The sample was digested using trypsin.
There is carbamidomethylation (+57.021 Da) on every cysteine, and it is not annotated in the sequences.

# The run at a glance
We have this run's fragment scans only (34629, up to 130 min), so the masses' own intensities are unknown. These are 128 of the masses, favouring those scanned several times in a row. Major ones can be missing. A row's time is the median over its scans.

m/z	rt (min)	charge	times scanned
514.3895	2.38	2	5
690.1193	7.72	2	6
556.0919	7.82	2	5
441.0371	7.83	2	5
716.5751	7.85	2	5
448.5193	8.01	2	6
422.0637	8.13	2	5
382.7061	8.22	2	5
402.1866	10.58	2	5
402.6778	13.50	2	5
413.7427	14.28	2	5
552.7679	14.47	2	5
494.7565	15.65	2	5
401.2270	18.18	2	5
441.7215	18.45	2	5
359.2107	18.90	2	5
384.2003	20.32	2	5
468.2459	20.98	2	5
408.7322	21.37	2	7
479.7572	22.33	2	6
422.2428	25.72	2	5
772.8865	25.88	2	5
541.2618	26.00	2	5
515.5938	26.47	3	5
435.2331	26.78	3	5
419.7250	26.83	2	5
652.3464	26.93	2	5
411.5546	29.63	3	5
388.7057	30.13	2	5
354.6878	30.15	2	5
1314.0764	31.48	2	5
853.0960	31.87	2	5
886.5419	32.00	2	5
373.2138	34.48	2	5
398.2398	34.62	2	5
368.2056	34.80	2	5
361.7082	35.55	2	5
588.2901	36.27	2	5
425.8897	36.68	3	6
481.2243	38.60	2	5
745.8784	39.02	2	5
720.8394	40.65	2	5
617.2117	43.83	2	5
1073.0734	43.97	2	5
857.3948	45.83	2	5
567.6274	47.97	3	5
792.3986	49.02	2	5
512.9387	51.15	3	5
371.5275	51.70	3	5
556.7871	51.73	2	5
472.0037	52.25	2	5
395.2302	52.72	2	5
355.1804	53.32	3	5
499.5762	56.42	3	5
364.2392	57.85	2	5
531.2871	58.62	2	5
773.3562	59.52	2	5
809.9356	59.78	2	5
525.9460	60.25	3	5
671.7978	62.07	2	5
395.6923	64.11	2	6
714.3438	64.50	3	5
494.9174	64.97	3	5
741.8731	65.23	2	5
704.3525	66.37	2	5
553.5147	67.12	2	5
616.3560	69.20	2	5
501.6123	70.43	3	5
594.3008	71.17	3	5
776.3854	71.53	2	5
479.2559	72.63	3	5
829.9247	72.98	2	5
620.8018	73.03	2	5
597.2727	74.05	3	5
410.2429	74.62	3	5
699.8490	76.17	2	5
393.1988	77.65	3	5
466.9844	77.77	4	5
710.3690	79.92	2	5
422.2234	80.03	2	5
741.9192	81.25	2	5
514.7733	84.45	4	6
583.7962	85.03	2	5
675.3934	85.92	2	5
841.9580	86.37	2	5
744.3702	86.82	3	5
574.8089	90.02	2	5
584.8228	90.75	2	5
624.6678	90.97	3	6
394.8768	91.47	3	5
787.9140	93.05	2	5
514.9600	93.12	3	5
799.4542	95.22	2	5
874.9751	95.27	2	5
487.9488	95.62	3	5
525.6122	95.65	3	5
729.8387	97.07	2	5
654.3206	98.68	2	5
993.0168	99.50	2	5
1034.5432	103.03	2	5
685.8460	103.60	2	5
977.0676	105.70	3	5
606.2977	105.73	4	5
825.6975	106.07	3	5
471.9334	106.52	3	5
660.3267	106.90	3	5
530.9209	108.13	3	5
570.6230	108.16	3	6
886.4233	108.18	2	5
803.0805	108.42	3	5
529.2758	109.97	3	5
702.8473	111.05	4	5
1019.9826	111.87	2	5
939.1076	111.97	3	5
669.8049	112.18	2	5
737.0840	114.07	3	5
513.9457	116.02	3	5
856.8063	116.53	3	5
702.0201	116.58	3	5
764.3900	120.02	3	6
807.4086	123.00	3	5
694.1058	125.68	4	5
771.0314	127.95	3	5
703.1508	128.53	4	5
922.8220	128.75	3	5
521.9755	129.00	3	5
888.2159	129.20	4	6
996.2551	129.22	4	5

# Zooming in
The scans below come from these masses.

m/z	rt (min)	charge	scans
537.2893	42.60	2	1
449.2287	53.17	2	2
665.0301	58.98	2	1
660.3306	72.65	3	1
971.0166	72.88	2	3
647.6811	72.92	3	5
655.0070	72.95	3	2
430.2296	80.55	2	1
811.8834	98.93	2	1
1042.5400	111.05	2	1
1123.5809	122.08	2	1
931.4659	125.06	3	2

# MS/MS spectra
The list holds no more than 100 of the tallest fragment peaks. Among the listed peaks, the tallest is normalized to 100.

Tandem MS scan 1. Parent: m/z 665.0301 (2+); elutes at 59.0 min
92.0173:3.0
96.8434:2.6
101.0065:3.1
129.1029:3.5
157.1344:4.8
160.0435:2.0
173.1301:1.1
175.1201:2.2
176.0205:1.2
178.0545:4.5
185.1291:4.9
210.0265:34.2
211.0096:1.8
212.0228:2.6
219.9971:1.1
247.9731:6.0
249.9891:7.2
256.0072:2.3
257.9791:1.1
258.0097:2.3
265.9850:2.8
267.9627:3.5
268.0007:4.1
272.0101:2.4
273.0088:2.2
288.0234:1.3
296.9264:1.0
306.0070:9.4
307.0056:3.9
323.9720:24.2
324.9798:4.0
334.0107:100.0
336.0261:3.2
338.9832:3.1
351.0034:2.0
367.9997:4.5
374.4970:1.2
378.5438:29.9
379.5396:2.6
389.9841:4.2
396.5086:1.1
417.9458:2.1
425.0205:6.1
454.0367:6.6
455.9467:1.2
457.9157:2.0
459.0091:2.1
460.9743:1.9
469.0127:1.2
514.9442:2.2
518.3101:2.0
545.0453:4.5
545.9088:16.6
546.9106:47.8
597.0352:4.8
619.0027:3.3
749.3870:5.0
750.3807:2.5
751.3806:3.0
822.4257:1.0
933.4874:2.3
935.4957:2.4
Putative peptide: unidentified

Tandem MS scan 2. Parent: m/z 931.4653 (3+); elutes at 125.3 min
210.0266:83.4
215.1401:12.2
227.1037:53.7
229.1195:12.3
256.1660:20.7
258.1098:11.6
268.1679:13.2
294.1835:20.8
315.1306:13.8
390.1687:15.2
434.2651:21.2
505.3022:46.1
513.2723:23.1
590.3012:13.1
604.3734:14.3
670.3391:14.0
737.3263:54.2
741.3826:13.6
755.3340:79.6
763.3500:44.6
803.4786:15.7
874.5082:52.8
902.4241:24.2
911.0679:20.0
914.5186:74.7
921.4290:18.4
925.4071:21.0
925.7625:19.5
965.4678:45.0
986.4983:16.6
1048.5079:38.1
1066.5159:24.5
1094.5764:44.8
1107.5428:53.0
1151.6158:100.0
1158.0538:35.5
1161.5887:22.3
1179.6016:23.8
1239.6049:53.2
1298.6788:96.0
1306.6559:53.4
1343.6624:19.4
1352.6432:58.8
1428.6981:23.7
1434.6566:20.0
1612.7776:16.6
Putative peptide: THTQDATPLTLGQEFGGYAAQVASSIK picked at isotope +1
Reliability: more likely than not, 75%
Lower-ranked matches: THTQDATPLTLGQ(deam)EFGGYAAQVASSIK, less likely, 10%
Explained peaks under the best match:
  215.14 internal-LT
  258.11 internal-QE
  315.13 internal-QDA
  434.27 y4
  505.30 y5
  590.30 b11²⁺
  604.37 y6
  737.33 b7-H2O
  755.33 b7
  874.51 y9
  965.47 b9
  1048.51 b10-H2O
  1066.52 b10
  1094.58 y11
  1151.62 y12
  1161.59 b11-H2O
  1179.60 b11
  1298.68 y13
  1612.78 y16

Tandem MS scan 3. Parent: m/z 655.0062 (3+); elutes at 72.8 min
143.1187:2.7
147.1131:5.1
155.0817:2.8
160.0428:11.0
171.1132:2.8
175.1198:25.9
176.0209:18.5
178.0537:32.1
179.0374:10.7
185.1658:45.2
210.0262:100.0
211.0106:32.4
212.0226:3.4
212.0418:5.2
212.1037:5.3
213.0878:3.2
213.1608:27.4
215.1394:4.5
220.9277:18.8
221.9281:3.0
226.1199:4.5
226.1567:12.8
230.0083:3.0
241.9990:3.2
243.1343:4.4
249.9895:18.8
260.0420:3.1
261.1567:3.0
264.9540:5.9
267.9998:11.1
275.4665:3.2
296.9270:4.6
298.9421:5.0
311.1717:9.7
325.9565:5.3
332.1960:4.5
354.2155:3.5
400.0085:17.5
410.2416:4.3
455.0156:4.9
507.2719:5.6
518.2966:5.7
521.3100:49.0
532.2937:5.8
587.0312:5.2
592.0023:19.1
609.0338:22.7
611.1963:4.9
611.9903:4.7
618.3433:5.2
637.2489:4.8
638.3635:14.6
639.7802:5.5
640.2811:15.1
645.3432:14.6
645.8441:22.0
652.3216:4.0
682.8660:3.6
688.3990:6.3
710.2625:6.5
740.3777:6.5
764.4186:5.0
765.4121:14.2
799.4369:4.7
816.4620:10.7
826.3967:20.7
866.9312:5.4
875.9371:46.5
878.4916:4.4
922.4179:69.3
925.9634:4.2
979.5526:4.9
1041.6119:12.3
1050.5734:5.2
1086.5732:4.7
Putative peptide: LVVGDDVSDPKQGISVANK, carrying a sodium ion in place of a proton (+21.982 Da) at an undetermined site
Reliability: highly likely, 90%
Explained peaks:
  147.11 y1
  185.17 a2
  213.16 b2
  261.16 y2
  332.20 y3
  354.22 internal-PKQ
  518.30 y5
  521.31 y10²⁺
  682.87 y13²⁺
  688.40 y7
  740.38 y14²⁺
  799.44 y8-NH3
  816.46 y8
  826.40 y16²⁺
  866.93 y17-H2O²⁺
  875.94 y17²⁺
  922.42 b9
  1041.61 y10

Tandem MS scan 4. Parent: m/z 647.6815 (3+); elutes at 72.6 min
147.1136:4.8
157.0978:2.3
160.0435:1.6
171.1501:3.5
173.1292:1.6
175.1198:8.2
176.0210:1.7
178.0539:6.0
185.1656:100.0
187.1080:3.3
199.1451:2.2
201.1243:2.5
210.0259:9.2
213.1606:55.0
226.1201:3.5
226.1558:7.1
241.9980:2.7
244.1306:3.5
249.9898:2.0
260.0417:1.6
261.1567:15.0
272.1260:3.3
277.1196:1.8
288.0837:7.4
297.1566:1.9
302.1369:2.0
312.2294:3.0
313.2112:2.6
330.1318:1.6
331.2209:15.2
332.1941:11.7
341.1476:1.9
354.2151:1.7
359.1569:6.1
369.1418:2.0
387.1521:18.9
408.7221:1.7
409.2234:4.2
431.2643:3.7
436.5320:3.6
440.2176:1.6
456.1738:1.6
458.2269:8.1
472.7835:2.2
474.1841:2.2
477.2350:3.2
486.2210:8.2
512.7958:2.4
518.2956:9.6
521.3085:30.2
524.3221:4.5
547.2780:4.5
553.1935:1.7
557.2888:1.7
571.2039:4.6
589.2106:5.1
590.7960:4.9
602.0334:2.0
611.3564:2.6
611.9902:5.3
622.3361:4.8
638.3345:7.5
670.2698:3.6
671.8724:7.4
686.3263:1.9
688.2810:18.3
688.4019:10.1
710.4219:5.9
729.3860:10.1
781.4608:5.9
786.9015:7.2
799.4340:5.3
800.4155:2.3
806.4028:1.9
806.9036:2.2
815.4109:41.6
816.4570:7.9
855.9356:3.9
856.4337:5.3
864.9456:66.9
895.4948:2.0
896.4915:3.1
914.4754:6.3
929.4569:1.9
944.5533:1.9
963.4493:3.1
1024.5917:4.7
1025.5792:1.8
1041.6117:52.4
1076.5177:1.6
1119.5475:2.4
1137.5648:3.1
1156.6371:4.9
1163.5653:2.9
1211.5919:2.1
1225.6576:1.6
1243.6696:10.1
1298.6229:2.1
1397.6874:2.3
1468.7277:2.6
Relative to scan 3, this peptide measures about 21.97 Da lighter. Recurring here: that scan's y1, y2, y3, y5, y7, y8, y10 and y10²⁺. Moved by the same mass, divided by the ion's charge: that scan's y13²⁺ to 671.87, y14²⁺ to 729.39, y16²⁺ to 815.41, y17²⁺ to 864.95.
Putative peptide: LVVGDDVSDPKQGISVANK
Reliability: almost certain, 99%
Explained peaks:
  147.11 y1
  157.10 internal-VG
  171.15 internal-VV-CO
  173.13 internal-IS-CO
  185.17 a2
  187.11 internal-VS
  199.15 internal-VV
  201.12 internal-IS
  213.16 b2
  226.16 internal-PK
  244.13 y2-NH3
  261.16 y2
  272.13 internal-VGD
  288.08 internal-GDD
  302.14 internal-DVS
  312.23 b3
  330.13 internal-DDV
  332.19 y3
  354.22 internal-PKQ
  387.15 internal-VGDD
  431.26 y4
  472.78 y9²⁺
  512.80 y10-NH3²⁺
  518.30 y5
  521.31 y10²⁺
  524.32 internal-PKQGI
  611.36 internal-PKQGIS
  622.34 y12²⁺
  671.87 y13²⁺
  688.40 y7
  729.39 y14²⁺
  786.90 y15²⁺
  799.43 y8-NH3
  806.40 y16-H2O²⁺
  806.90 y16-NH3²⁺
  815.41 y16²⁺
  816.46 y8
  855.94 y17-H2O²⁺
  856.43 y17-NH3²⁺
  864.95 y17²⁺
  914.48 y18²⁺
  944.55 y9
  1024.59 y10-NH3
  1041.61 y10
  1156.64 y11
  1225.66 y12-H2O
  1243.67 y12

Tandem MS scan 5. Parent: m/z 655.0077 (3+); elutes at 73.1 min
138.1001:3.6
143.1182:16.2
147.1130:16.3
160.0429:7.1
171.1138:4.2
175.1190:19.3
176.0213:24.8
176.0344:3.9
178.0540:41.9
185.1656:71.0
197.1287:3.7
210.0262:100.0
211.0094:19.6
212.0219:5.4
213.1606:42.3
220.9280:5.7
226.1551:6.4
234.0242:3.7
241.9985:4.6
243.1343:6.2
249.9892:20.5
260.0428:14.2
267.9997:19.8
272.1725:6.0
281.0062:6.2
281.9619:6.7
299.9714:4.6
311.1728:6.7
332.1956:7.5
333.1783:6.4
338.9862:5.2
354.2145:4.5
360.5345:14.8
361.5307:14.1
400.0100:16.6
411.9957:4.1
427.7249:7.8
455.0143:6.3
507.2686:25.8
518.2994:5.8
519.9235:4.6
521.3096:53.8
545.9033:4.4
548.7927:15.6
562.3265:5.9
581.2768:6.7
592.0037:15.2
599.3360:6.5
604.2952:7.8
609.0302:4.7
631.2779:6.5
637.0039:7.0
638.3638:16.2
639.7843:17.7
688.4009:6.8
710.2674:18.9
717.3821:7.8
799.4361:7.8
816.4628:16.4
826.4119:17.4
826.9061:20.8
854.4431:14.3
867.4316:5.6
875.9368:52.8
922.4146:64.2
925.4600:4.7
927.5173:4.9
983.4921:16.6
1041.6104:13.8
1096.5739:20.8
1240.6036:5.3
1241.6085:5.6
Same precursor as scan 3 and at about the same time. A modification may sit on another residue here, which would move the fragments between the two sites. Recurring here: that scan's y3, y5, y7, y8, y10, y10²⁺, y16²⁺ and y17²⁺.
Putative peptide: LVVGDDVSDPKQGISVANK with a sodium ion in place of a proton (+21.982 Da) (unlocalised)
Reliability: highly likely, 90%
Explained peaks:
  147.11 y1
  185.17 a2
  213.16 b2
  332.20 y3
  354.21 internal-PKQ
  518.30 y5
  521.31 y10²⁺
  688.40 y7
  799.44 y8-NH3
  816.46 y8
  826.41 y16²⁺
  826.91 y16²⁺+i
  867.43 y17-NH3²⁺
  875.94 y17²⁺
  922.41 b9
  925.46 y18²⁺
  927.52 y9-NH3
  1041.61 y10

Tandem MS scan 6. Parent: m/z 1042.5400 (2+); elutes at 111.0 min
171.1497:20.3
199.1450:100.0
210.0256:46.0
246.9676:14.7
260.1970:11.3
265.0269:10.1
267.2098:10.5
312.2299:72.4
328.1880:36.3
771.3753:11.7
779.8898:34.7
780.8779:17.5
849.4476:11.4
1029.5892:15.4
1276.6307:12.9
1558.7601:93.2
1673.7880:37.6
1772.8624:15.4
Putative peptide: VVIVDPADDMNTNAANALLK
Reliability: highly likely, 90%
Explained peaks:
  171.15 a2
  199.15 b2
  260.20 y2
  312.23 b3
  328.19 internal-IVD
  771.38 y15-NH3²⁺
  779.89 y15²⁺
  1558.76 y15
  1673.79 y16
  1772.86 y17

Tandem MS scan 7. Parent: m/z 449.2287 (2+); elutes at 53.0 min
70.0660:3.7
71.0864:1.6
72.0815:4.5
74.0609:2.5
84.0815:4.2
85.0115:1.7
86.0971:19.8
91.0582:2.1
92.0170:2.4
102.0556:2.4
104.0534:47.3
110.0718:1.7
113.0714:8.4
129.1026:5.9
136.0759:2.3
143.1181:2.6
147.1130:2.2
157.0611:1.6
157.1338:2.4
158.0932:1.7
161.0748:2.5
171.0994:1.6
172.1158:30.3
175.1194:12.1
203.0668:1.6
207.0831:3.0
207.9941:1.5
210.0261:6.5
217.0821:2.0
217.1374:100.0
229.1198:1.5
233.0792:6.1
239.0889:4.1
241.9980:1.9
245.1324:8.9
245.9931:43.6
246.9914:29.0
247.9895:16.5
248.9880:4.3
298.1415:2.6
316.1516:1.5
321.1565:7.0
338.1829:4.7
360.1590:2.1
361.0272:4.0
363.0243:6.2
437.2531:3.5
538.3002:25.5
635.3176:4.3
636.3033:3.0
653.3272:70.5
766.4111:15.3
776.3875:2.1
Putative peptide: MIDTVYR
Reliability: almost certain, 99%
Explained peaks:
  72.08 immonium V
  74.06 immonium T
  86.10 immonium L/I
  104.05 immonium M
  136.08 immonium Y
  158.09 y1-NH3
  175.12 y1
  217.08 internal-DT
  217.14 a2
  229.12 internal-ID
  245.13 b2
  298.14 internal-DTV-H2O
  316.15 internal-DTV
  321.16 y2-NH3
  338.18 y2
  360.16 b3
  437.25 y3
  538.30 y4
  635.32 y5-H2O
  636.30 y5-NH3
  653.33 y5
  766.41 y6

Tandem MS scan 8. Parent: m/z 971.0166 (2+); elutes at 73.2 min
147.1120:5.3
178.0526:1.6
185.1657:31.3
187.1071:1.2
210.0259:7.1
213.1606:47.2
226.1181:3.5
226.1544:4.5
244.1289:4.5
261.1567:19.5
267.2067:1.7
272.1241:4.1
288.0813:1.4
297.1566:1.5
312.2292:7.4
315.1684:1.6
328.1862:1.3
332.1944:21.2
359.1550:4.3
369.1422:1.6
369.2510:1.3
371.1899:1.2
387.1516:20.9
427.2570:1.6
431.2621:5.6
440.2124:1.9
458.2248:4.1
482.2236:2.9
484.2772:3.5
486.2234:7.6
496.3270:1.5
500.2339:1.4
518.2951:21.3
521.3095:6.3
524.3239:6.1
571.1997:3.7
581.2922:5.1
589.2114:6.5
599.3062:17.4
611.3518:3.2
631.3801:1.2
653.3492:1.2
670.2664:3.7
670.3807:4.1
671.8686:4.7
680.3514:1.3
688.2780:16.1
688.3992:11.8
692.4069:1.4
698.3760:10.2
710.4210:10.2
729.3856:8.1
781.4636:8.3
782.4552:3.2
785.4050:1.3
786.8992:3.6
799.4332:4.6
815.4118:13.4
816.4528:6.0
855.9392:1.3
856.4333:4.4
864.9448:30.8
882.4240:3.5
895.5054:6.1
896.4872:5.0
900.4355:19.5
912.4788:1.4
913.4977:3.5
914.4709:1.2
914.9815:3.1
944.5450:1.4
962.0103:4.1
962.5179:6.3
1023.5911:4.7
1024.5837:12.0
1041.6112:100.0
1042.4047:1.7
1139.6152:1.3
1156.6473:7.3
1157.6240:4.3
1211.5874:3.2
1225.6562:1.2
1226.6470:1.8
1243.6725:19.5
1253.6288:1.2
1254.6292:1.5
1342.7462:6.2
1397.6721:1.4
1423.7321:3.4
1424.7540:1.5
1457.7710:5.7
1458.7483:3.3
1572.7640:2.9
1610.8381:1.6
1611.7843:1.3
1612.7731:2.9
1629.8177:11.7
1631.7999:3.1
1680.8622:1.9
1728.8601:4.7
Same neutral mass as scan 4, in a different charge state. The peaks in common include scan 4's y11, y12, y13²⁺, y14²⁺, y15²⁺, y16²⁺, y17²⁺ and y18²⁺.
Putative peptide: LVVGDDVSDPKQGISVANK
Reliability: almost certain, 99%
Explained peaks:
  147.11 y1
  185.17 a2
  187.11 internal-VS
  213.16 b2
  226.15 internal-PK
  244.13 y2-NH3
  261.16 y2
  272.12 internal-VGD
  288.08 internal-GDD
  312.23 b3
  315.17 y3-NH3
  332.19 y3
  369.25 b4
  387.15 internal-VGDD
  431.26 y4
  484.28 b5
  518.30 y5
  521.31 y10²⁺
  524.32 internal-PKQGI
  581.29 b6-H2O
  599.31 b6
  611.35 internal-PKQGIS
  631.38 y6
  670.38 y7-H2O
  671.87 y13²⁺
  688.40 y7
  698.38 b7
  729.39 y14²⁺
  785.41 b8
  786.90 y15²⁺
  799.43 y8-NH3
  815.41 y16²⁺
  816.45 y8
  855.94 y17-H2O²⁺
  856.43 y17-NH3²⁺
  864.94 y17²⁺
  882.42 b9-H2O
  900.44 b9
  914.47 y18²⁺
  944.55 y9
  962.01 parent-H2O²⁺
  962.52 parent-NH3²⁺
  1023.59 y10-H2O
  1024.58 y10-NH3
  1041.61 y10
  1139.62 y11-NH3
  1156.65 y11
  1225.66 y12-H2O
  1226.65 y12-NH3
  1243.67 y12
  1253.63 b12
  1254.63 b12+i
  1342.75 y13
  1423.73 b14
  1457.77 y14
  1611.78 y16-H2O
  1612.77 y16-NH3
  1629.82 y16
  1680.86 b17
  1728.86 y17

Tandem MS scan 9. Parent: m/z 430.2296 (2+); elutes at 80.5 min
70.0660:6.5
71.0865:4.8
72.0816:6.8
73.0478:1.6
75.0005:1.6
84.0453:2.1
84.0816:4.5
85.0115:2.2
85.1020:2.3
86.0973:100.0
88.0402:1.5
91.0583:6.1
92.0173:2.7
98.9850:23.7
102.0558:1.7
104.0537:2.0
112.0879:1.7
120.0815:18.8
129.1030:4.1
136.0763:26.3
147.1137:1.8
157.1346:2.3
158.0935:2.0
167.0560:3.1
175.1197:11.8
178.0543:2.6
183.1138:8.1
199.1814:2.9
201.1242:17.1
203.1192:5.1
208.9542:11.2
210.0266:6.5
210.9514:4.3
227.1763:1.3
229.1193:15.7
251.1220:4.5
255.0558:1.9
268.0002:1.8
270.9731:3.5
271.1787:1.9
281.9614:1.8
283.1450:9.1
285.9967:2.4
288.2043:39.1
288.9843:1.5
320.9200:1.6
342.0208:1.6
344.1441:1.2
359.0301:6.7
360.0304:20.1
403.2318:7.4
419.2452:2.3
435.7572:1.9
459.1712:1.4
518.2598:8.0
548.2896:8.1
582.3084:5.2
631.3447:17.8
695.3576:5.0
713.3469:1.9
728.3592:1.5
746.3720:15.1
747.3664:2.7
Putative peptide: LDLDDIR
Reliability: highly likely, 95%
Explained peaks:
  86.10 immonium L/I
  88.04 immonium D
  112.09 immonium R-NH3
  158.09 y1-NH3
  175.12 y1
  201.12 a2
  229.12 b2
  251.12 y4-NH3²⁺
  271.18 y2-NH3
  288.20 y2
  344.14 internal-DLD
  403.23 y3
  459.17 internal-DLDD
  518.26 y4
  631.34 y5
  728.36 y6-H2O
  746.37 y6

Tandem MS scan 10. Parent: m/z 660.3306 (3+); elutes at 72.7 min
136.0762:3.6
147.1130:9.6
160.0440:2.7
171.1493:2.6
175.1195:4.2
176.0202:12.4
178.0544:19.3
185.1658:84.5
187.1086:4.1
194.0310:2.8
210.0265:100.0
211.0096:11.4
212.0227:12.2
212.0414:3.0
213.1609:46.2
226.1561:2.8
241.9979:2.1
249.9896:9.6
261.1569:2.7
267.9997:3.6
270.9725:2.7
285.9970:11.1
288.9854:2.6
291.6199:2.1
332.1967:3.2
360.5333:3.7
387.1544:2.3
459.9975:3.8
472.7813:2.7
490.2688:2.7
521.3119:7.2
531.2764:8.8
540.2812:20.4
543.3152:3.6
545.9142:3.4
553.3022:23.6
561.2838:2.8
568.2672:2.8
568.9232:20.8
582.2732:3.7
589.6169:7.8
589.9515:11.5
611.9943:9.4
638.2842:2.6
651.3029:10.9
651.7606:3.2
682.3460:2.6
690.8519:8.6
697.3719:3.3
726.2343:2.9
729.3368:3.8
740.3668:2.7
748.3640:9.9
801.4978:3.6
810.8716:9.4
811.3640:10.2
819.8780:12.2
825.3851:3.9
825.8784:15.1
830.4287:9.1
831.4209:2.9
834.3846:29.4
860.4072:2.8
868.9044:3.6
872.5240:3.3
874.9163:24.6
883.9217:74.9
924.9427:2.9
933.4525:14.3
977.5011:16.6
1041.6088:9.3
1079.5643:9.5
Against scan 4, this peptide measures about 37.95 Da heavier. Recurring here: scan 4's b2, y1, y2, y3, y9²⁺, y10 and y10²⁺. Moved by the same mass, divided by the ion's charge: that scan's y13²⁺ to 690.85, y14²⁺ to 748.36, y16²⁺ to 834.38, y17²⁺ to 883.92, y18²⁺ to 933.45.
Putative peptide: LVVGDDVSDPKQGISVANK + a calcium ion in place of two protons (+37.947 Da) (site open)
Reliability: highly likely, 90%
Explained peaks:
  147.11 y1
  185.17 a2
  187.11 internal-VS
  213.16 b2
  226.16 internal-PK
  261.16 y2
  332.20 y3
  387.15 internal-VGDD
  472.78 y9²⁺
  521.31 y10²⁺
  582.27 b11²⁺
  589.62 y17³⁺
  589.95 y17³⁺+i
  690.85 y13²⁺
  748.36 y14²⁺
  825.39 y16-H2O²⁺
  825.88 y16-NH3²⁺
  834.38 y16²⁺
  874.92 y17-H2O²⁺
  883.92 y17²⁺
  924.94 y18-NH3²⁺
  933.45 y18²⁺
  1041.61 y10

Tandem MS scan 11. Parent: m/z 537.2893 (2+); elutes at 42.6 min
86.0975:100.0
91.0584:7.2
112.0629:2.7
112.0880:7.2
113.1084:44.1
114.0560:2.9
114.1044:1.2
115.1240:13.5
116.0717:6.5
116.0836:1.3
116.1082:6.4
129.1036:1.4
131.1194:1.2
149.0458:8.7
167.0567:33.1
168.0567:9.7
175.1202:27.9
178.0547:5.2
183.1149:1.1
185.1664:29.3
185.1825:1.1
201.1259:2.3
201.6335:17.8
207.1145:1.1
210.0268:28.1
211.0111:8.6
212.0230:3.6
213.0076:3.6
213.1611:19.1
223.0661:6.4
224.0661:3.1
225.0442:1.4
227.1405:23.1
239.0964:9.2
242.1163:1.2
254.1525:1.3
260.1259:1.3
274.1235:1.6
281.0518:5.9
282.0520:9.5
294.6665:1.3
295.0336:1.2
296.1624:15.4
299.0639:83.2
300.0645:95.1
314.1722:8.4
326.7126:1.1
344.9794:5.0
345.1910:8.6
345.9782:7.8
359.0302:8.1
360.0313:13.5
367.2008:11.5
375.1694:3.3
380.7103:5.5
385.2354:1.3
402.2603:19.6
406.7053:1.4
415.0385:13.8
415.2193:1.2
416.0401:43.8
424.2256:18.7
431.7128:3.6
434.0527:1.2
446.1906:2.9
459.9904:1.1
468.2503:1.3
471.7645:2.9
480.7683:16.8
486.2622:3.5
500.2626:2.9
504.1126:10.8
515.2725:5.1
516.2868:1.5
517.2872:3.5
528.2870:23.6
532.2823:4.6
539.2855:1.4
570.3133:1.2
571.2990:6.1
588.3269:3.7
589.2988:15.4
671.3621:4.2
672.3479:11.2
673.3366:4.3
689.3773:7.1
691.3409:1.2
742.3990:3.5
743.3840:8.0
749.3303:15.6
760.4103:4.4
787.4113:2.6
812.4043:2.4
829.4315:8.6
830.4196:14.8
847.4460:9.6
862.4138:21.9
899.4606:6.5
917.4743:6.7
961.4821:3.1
Putative peptide: (ac)-AISATADARR
Reliability: almost certain, 99%
Explained peaks:
  86.10 immonium L/I
  112.09 immonium R-NH3
  114.06 b1
  175.12 y1
  227.14 b2
  242.12 internal-SAT-H2O
  260.13 internal-SAT
  294.67 y5²⁺
  296.16 b3-H2O
  314.17 b3
  345.19 y6²⁺
  367.20 b4-H2O
  380.71 y7²⁺
  385.24 y3-NH3
  402.26 y3
  415.22 y8-H2O²⁺
  424.23 y8²⁺
  468.25 b5-H2O
  471.76 y9-H2O²⁺
  480.77 y9²⁺
  486.26 b5
  500.26 y4-NH3
  517.29 y4
  528.29 parent-H2O²⁺
  539.29 b6-H2O
  570.31 y5-H2O
  571.30 y5-NH3
  588.33 y5
  671.36 y6-H2O
  672.35 y6-NH3
  689.38 y6
  742.40 y7-H2O
  743.38 y7-NH3
  760.41 y7
  829.43 y8-H2O
  830.42 y8-NH3
  847.45 y8
  899.46 b9

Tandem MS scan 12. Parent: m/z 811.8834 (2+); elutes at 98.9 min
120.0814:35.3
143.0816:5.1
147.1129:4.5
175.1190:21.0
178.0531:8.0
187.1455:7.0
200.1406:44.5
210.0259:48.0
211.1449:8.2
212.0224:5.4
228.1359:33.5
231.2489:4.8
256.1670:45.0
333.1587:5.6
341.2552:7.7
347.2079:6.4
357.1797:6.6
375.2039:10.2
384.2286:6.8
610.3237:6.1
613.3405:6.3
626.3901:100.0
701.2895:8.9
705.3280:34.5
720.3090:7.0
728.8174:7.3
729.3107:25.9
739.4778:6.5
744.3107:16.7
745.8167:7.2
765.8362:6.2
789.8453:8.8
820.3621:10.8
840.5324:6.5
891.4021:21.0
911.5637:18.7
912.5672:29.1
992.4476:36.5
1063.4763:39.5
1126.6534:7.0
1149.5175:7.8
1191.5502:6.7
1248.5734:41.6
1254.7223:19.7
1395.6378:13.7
Putative peptide: NLFGQATADGWDTAR
Reliability: almost certain, 99%
Explained peaks:
  120.08 immonium F
  175.12 y1
  200.14 a2
  228.14 b2
  333.16 internal-FGQ
  347.21 y3
  375.20 b3
  705.33 y6
  820.36 y7
  891.40 y8
  992.45 y9
  1063.48 y10
  1191.55 y11
  1248.57 y12
  1395.64 y13
Further peaks fit a co-eluting peptide: AALIGADVATIPPATLK, 2+, precursor 811.48. Ions: b2 143.08, y1 147.11, b3 256.17, y6 626.39, y7 739.48, y9 911.56

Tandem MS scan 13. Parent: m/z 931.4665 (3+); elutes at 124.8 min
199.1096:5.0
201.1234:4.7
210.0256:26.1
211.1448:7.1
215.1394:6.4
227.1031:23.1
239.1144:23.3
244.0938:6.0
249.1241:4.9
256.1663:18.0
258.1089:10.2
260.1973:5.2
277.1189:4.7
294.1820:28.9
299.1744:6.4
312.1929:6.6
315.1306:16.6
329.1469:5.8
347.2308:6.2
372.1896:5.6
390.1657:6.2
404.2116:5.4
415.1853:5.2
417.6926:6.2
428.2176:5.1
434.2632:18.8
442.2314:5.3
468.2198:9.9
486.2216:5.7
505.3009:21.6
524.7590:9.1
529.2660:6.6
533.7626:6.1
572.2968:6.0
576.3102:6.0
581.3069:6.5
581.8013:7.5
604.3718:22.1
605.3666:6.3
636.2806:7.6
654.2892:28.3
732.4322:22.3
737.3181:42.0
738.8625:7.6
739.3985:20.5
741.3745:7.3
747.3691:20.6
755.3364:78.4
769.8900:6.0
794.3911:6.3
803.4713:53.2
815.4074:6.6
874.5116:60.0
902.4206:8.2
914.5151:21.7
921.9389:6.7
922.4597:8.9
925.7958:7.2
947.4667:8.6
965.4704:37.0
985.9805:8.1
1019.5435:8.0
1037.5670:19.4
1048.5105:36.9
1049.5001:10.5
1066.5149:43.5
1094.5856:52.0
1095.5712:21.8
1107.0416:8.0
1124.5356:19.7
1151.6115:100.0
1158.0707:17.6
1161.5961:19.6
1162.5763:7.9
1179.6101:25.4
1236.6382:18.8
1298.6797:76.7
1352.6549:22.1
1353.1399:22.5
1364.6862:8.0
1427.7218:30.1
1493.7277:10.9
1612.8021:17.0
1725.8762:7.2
Putative peptide: THTQDATPLTLGQEFGGYAAQVASSIK picked at isotope +1
Reliability: almost certain, 99%
Explained peaks:
  199.11 internal-TP
  201.12 internal-SI
  211.14 internal-PL
  215.14 internal-LT
  239.11 b2
  244.09 internal-QD
  249.12 internal-EF-CO
  258.11 internal-QE
  260.20 y2
  277.12 internal-EF
  294.18 internal-TPL-H2O
  299.17 internal-LGQ
  312.19 internal-TPL
  315.13 internal-QDA
  347.23 y3
  417.69 b8-H2O²⁺
  428.22 internal-LGQE
  434.26 y4
  468.22 b4
  505.30 y5
  524.76 b10-H2O²⁺
  533.76 b10²⁺
  576.31 y12²⁺
  581.31 b11-H2O²⁺
  581.80 b11-NH3²⁺
  604.37 y6
  636.28 b6-H2O
  654.29 b6
  732.43 y7
  737.32 b7-H2O
  738.86 b14-NH3²⁺
  747.37 b14²⁺
  755.34 b7
  769.89 y15-NH3²⁺
  803.47 y8
  874.51 y9
  947.47 b9-H2O
  965.47 b9
  985.98 b19-H2O²⁺
  1019.54 y10-H2O
  1037.57 y10
  1048.51 b10-H2O
  1049.50 b10-NH3
  1066.51 b10
  1094.59 y11
  1151.61 y12
  1161.60 b11-H2O
  1179.61 b11
  1236.64 b12
  1298.68 y13
  1364.69 b13
  1427.72 y14
  1493.73 b14
  1612.80 y16
  1725.88 y17

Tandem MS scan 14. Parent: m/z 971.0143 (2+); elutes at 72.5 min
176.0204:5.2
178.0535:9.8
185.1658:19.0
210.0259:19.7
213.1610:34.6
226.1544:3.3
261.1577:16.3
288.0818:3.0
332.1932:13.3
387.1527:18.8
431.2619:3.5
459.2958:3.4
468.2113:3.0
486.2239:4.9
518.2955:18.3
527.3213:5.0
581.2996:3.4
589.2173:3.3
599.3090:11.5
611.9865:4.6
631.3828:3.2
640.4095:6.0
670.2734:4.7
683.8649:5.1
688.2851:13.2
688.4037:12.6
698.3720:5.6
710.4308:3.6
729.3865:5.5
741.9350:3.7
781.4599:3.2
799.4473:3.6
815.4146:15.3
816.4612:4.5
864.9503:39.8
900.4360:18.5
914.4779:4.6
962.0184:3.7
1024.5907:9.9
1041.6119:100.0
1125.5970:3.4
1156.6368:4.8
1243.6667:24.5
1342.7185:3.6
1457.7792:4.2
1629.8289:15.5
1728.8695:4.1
The same precursor as scan 8. Shared peaks include that scan's y13, y14, y14²⁺, y16, y16²⁺, y17, y17²⁺ and y18²⁺.
Putative peptide: LVVGDDVSDPKQGISVANK
Reliability: almost certain, 99%
Explained peaks:
  185.17 a2
  213.16 b2
  226.15 internal-PK
  261.16 y2
  288.08 internal-GDD
  332.19 y3
  387.15 internal-VGDD
  431.26 y4
  518.30 y5
  581.30 b6-H2O
  599.31 b6
  631.38 y6
  688.40 y7
  698.37 b7
  729.39 y14²⁺
  799.45 y8-NH3
  815.41 y16²⁺
  816.46 y8
  864.95 y17²⁺
  900.44 b9
  914.48 y18²⁺
  962.02 parent-H2O²⁺
  1024.59 y10-NH3
  1041.61 y10
  1125.60 b11
  1156.64 y11
  1243.67 y12
  1342.72 y13
  1457.78 y14
  1629.83 y16
  1728.87 y17

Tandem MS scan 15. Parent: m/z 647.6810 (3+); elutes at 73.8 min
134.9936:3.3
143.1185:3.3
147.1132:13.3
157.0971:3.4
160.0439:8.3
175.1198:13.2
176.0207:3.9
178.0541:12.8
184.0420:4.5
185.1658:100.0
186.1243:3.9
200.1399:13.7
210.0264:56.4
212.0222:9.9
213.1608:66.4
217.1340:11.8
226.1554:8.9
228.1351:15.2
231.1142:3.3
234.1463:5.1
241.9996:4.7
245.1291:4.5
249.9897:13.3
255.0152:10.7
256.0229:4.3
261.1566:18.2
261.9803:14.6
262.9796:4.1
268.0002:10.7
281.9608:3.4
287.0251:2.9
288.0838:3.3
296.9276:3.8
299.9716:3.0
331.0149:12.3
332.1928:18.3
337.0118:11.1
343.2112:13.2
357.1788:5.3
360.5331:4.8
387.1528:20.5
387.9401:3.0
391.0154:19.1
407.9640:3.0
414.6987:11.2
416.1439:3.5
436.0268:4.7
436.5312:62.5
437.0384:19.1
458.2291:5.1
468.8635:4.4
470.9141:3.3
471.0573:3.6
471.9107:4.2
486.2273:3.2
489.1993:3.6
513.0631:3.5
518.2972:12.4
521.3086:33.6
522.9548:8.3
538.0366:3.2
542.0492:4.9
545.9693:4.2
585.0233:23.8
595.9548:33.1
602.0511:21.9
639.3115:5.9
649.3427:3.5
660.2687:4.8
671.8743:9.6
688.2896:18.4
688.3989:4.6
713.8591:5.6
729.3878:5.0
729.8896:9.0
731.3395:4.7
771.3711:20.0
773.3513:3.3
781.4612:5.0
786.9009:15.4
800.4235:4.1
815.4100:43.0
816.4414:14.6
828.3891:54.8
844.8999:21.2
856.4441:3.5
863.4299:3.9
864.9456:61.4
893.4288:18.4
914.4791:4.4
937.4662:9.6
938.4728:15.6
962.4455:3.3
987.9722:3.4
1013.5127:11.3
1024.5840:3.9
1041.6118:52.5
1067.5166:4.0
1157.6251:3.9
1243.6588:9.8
The same precursor as scan 4. Shared peaks include that scan's y10²⁺, y12, y13²⁺, y14²⁺, y15²⁺, y16²⁺, y17²⁺ and y18²⁺.
Putative peptide: LVVGDDVSDPKQGISVANK
Reliability: almost certain, 99%
Explained peaks:
  147.11 y1
  185.17 a2
  213.16 b2
  261.16 y2
  288.08 internal-GDD
  332.19 y3
  387.15 internal-VGDD
  518.30 y5
  521.31 y10²⁺
  671.87 y13²⁺
  688.40 y7
  729.39 y14²⁺
  786.90 y15²⁺
  815.41 y16²⁺
  864.95 y17²⁺
  914.48 y18²⁺
  1024.58 y10-NH3
  1041.61 y10
  1243.66 y12

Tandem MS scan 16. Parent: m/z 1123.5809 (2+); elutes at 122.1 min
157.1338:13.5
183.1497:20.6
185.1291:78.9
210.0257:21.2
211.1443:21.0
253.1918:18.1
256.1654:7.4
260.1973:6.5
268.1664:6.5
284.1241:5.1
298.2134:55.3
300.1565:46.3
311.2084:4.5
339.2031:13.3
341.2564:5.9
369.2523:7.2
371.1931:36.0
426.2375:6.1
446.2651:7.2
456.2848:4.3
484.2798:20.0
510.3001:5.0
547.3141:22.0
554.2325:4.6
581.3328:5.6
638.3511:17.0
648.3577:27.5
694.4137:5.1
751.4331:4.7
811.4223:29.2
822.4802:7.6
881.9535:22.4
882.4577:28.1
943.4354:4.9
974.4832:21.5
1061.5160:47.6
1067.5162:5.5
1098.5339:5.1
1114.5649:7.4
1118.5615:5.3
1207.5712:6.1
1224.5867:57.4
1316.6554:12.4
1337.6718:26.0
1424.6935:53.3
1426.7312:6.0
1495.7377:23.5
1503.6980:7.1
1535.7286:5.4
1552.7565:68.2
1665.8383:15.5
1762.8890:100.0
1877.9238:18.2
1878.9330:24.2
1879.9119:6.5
Putative peptide: IALADPLGASLYSYYTTGELK
Reliability: almost certain, 99%
Explained peaks:
  157.13 a2
  183.15 internal-PL-CO
  185.13 b2
  211.14 internal-PL
  256.17 internal-ALA
  260.20 y2
  268.17 internal-PLG
  284.12 internal-ADP
  298.21 b3
  300.16 internal-LAD
  339.20 internal-PLGA
  341.26 a4
  369.25 b4
  371.19 internal-ALAD
  426.24 internal-PLGAS
  446.27 y4
  456.28 a5
  484.28 b5
  547.31 y5
  581.33 b6
  648.36 y6
  694.41 b7
  751.43 b8
  811.42 y7
  822.48 b9
  881.95 y16²⁺
  882.46 y16²⁺+i
  974.48 y8
  1061.52 y9
  1114.56 parent-H2O²⁺
  1207.57 y10-NH3
  1224.59 y10
  1337.67 y11
  1424.69 y12
  1495.74 y13
  1535.73 y14-NH3
  1552.76 y14
  1665.84 y15
  1762.89 y16
  1877.92 y17
  1878.93 y17+i

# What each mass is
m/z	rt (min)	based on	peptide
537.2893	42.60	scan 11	(ac)-AISATADARR
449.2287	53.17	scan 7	MIDTVYR
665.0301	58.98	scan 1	unlabelled
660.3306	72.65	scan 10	LVVGDDVSDPKQGISVANK, carrying a calcium ion in place of two protons (+37.947 Da) at an undetermined site
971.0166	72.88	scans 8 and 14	LVVGDDVSDPKQGISVANK
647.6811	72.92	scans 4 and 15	LVVGDDVSDPKQGISVANK
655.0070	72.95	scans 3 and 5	LVVGDDVSDPKQGISVANK with a sodium ion in place of a proton (+21.982 Da); the site is not settled
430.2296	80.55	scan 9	LDLDDIR
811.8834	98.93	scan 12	NLFGQATADGWDTAR
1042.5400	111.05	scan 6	VVIVDPADDMNTNAANALLK
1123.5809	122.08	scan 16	IALADPLGASLYSYYTTGELK
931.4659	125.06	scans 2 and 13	THTQDATPLTLGQEFGGYAAQVASSIK picked at isotope +1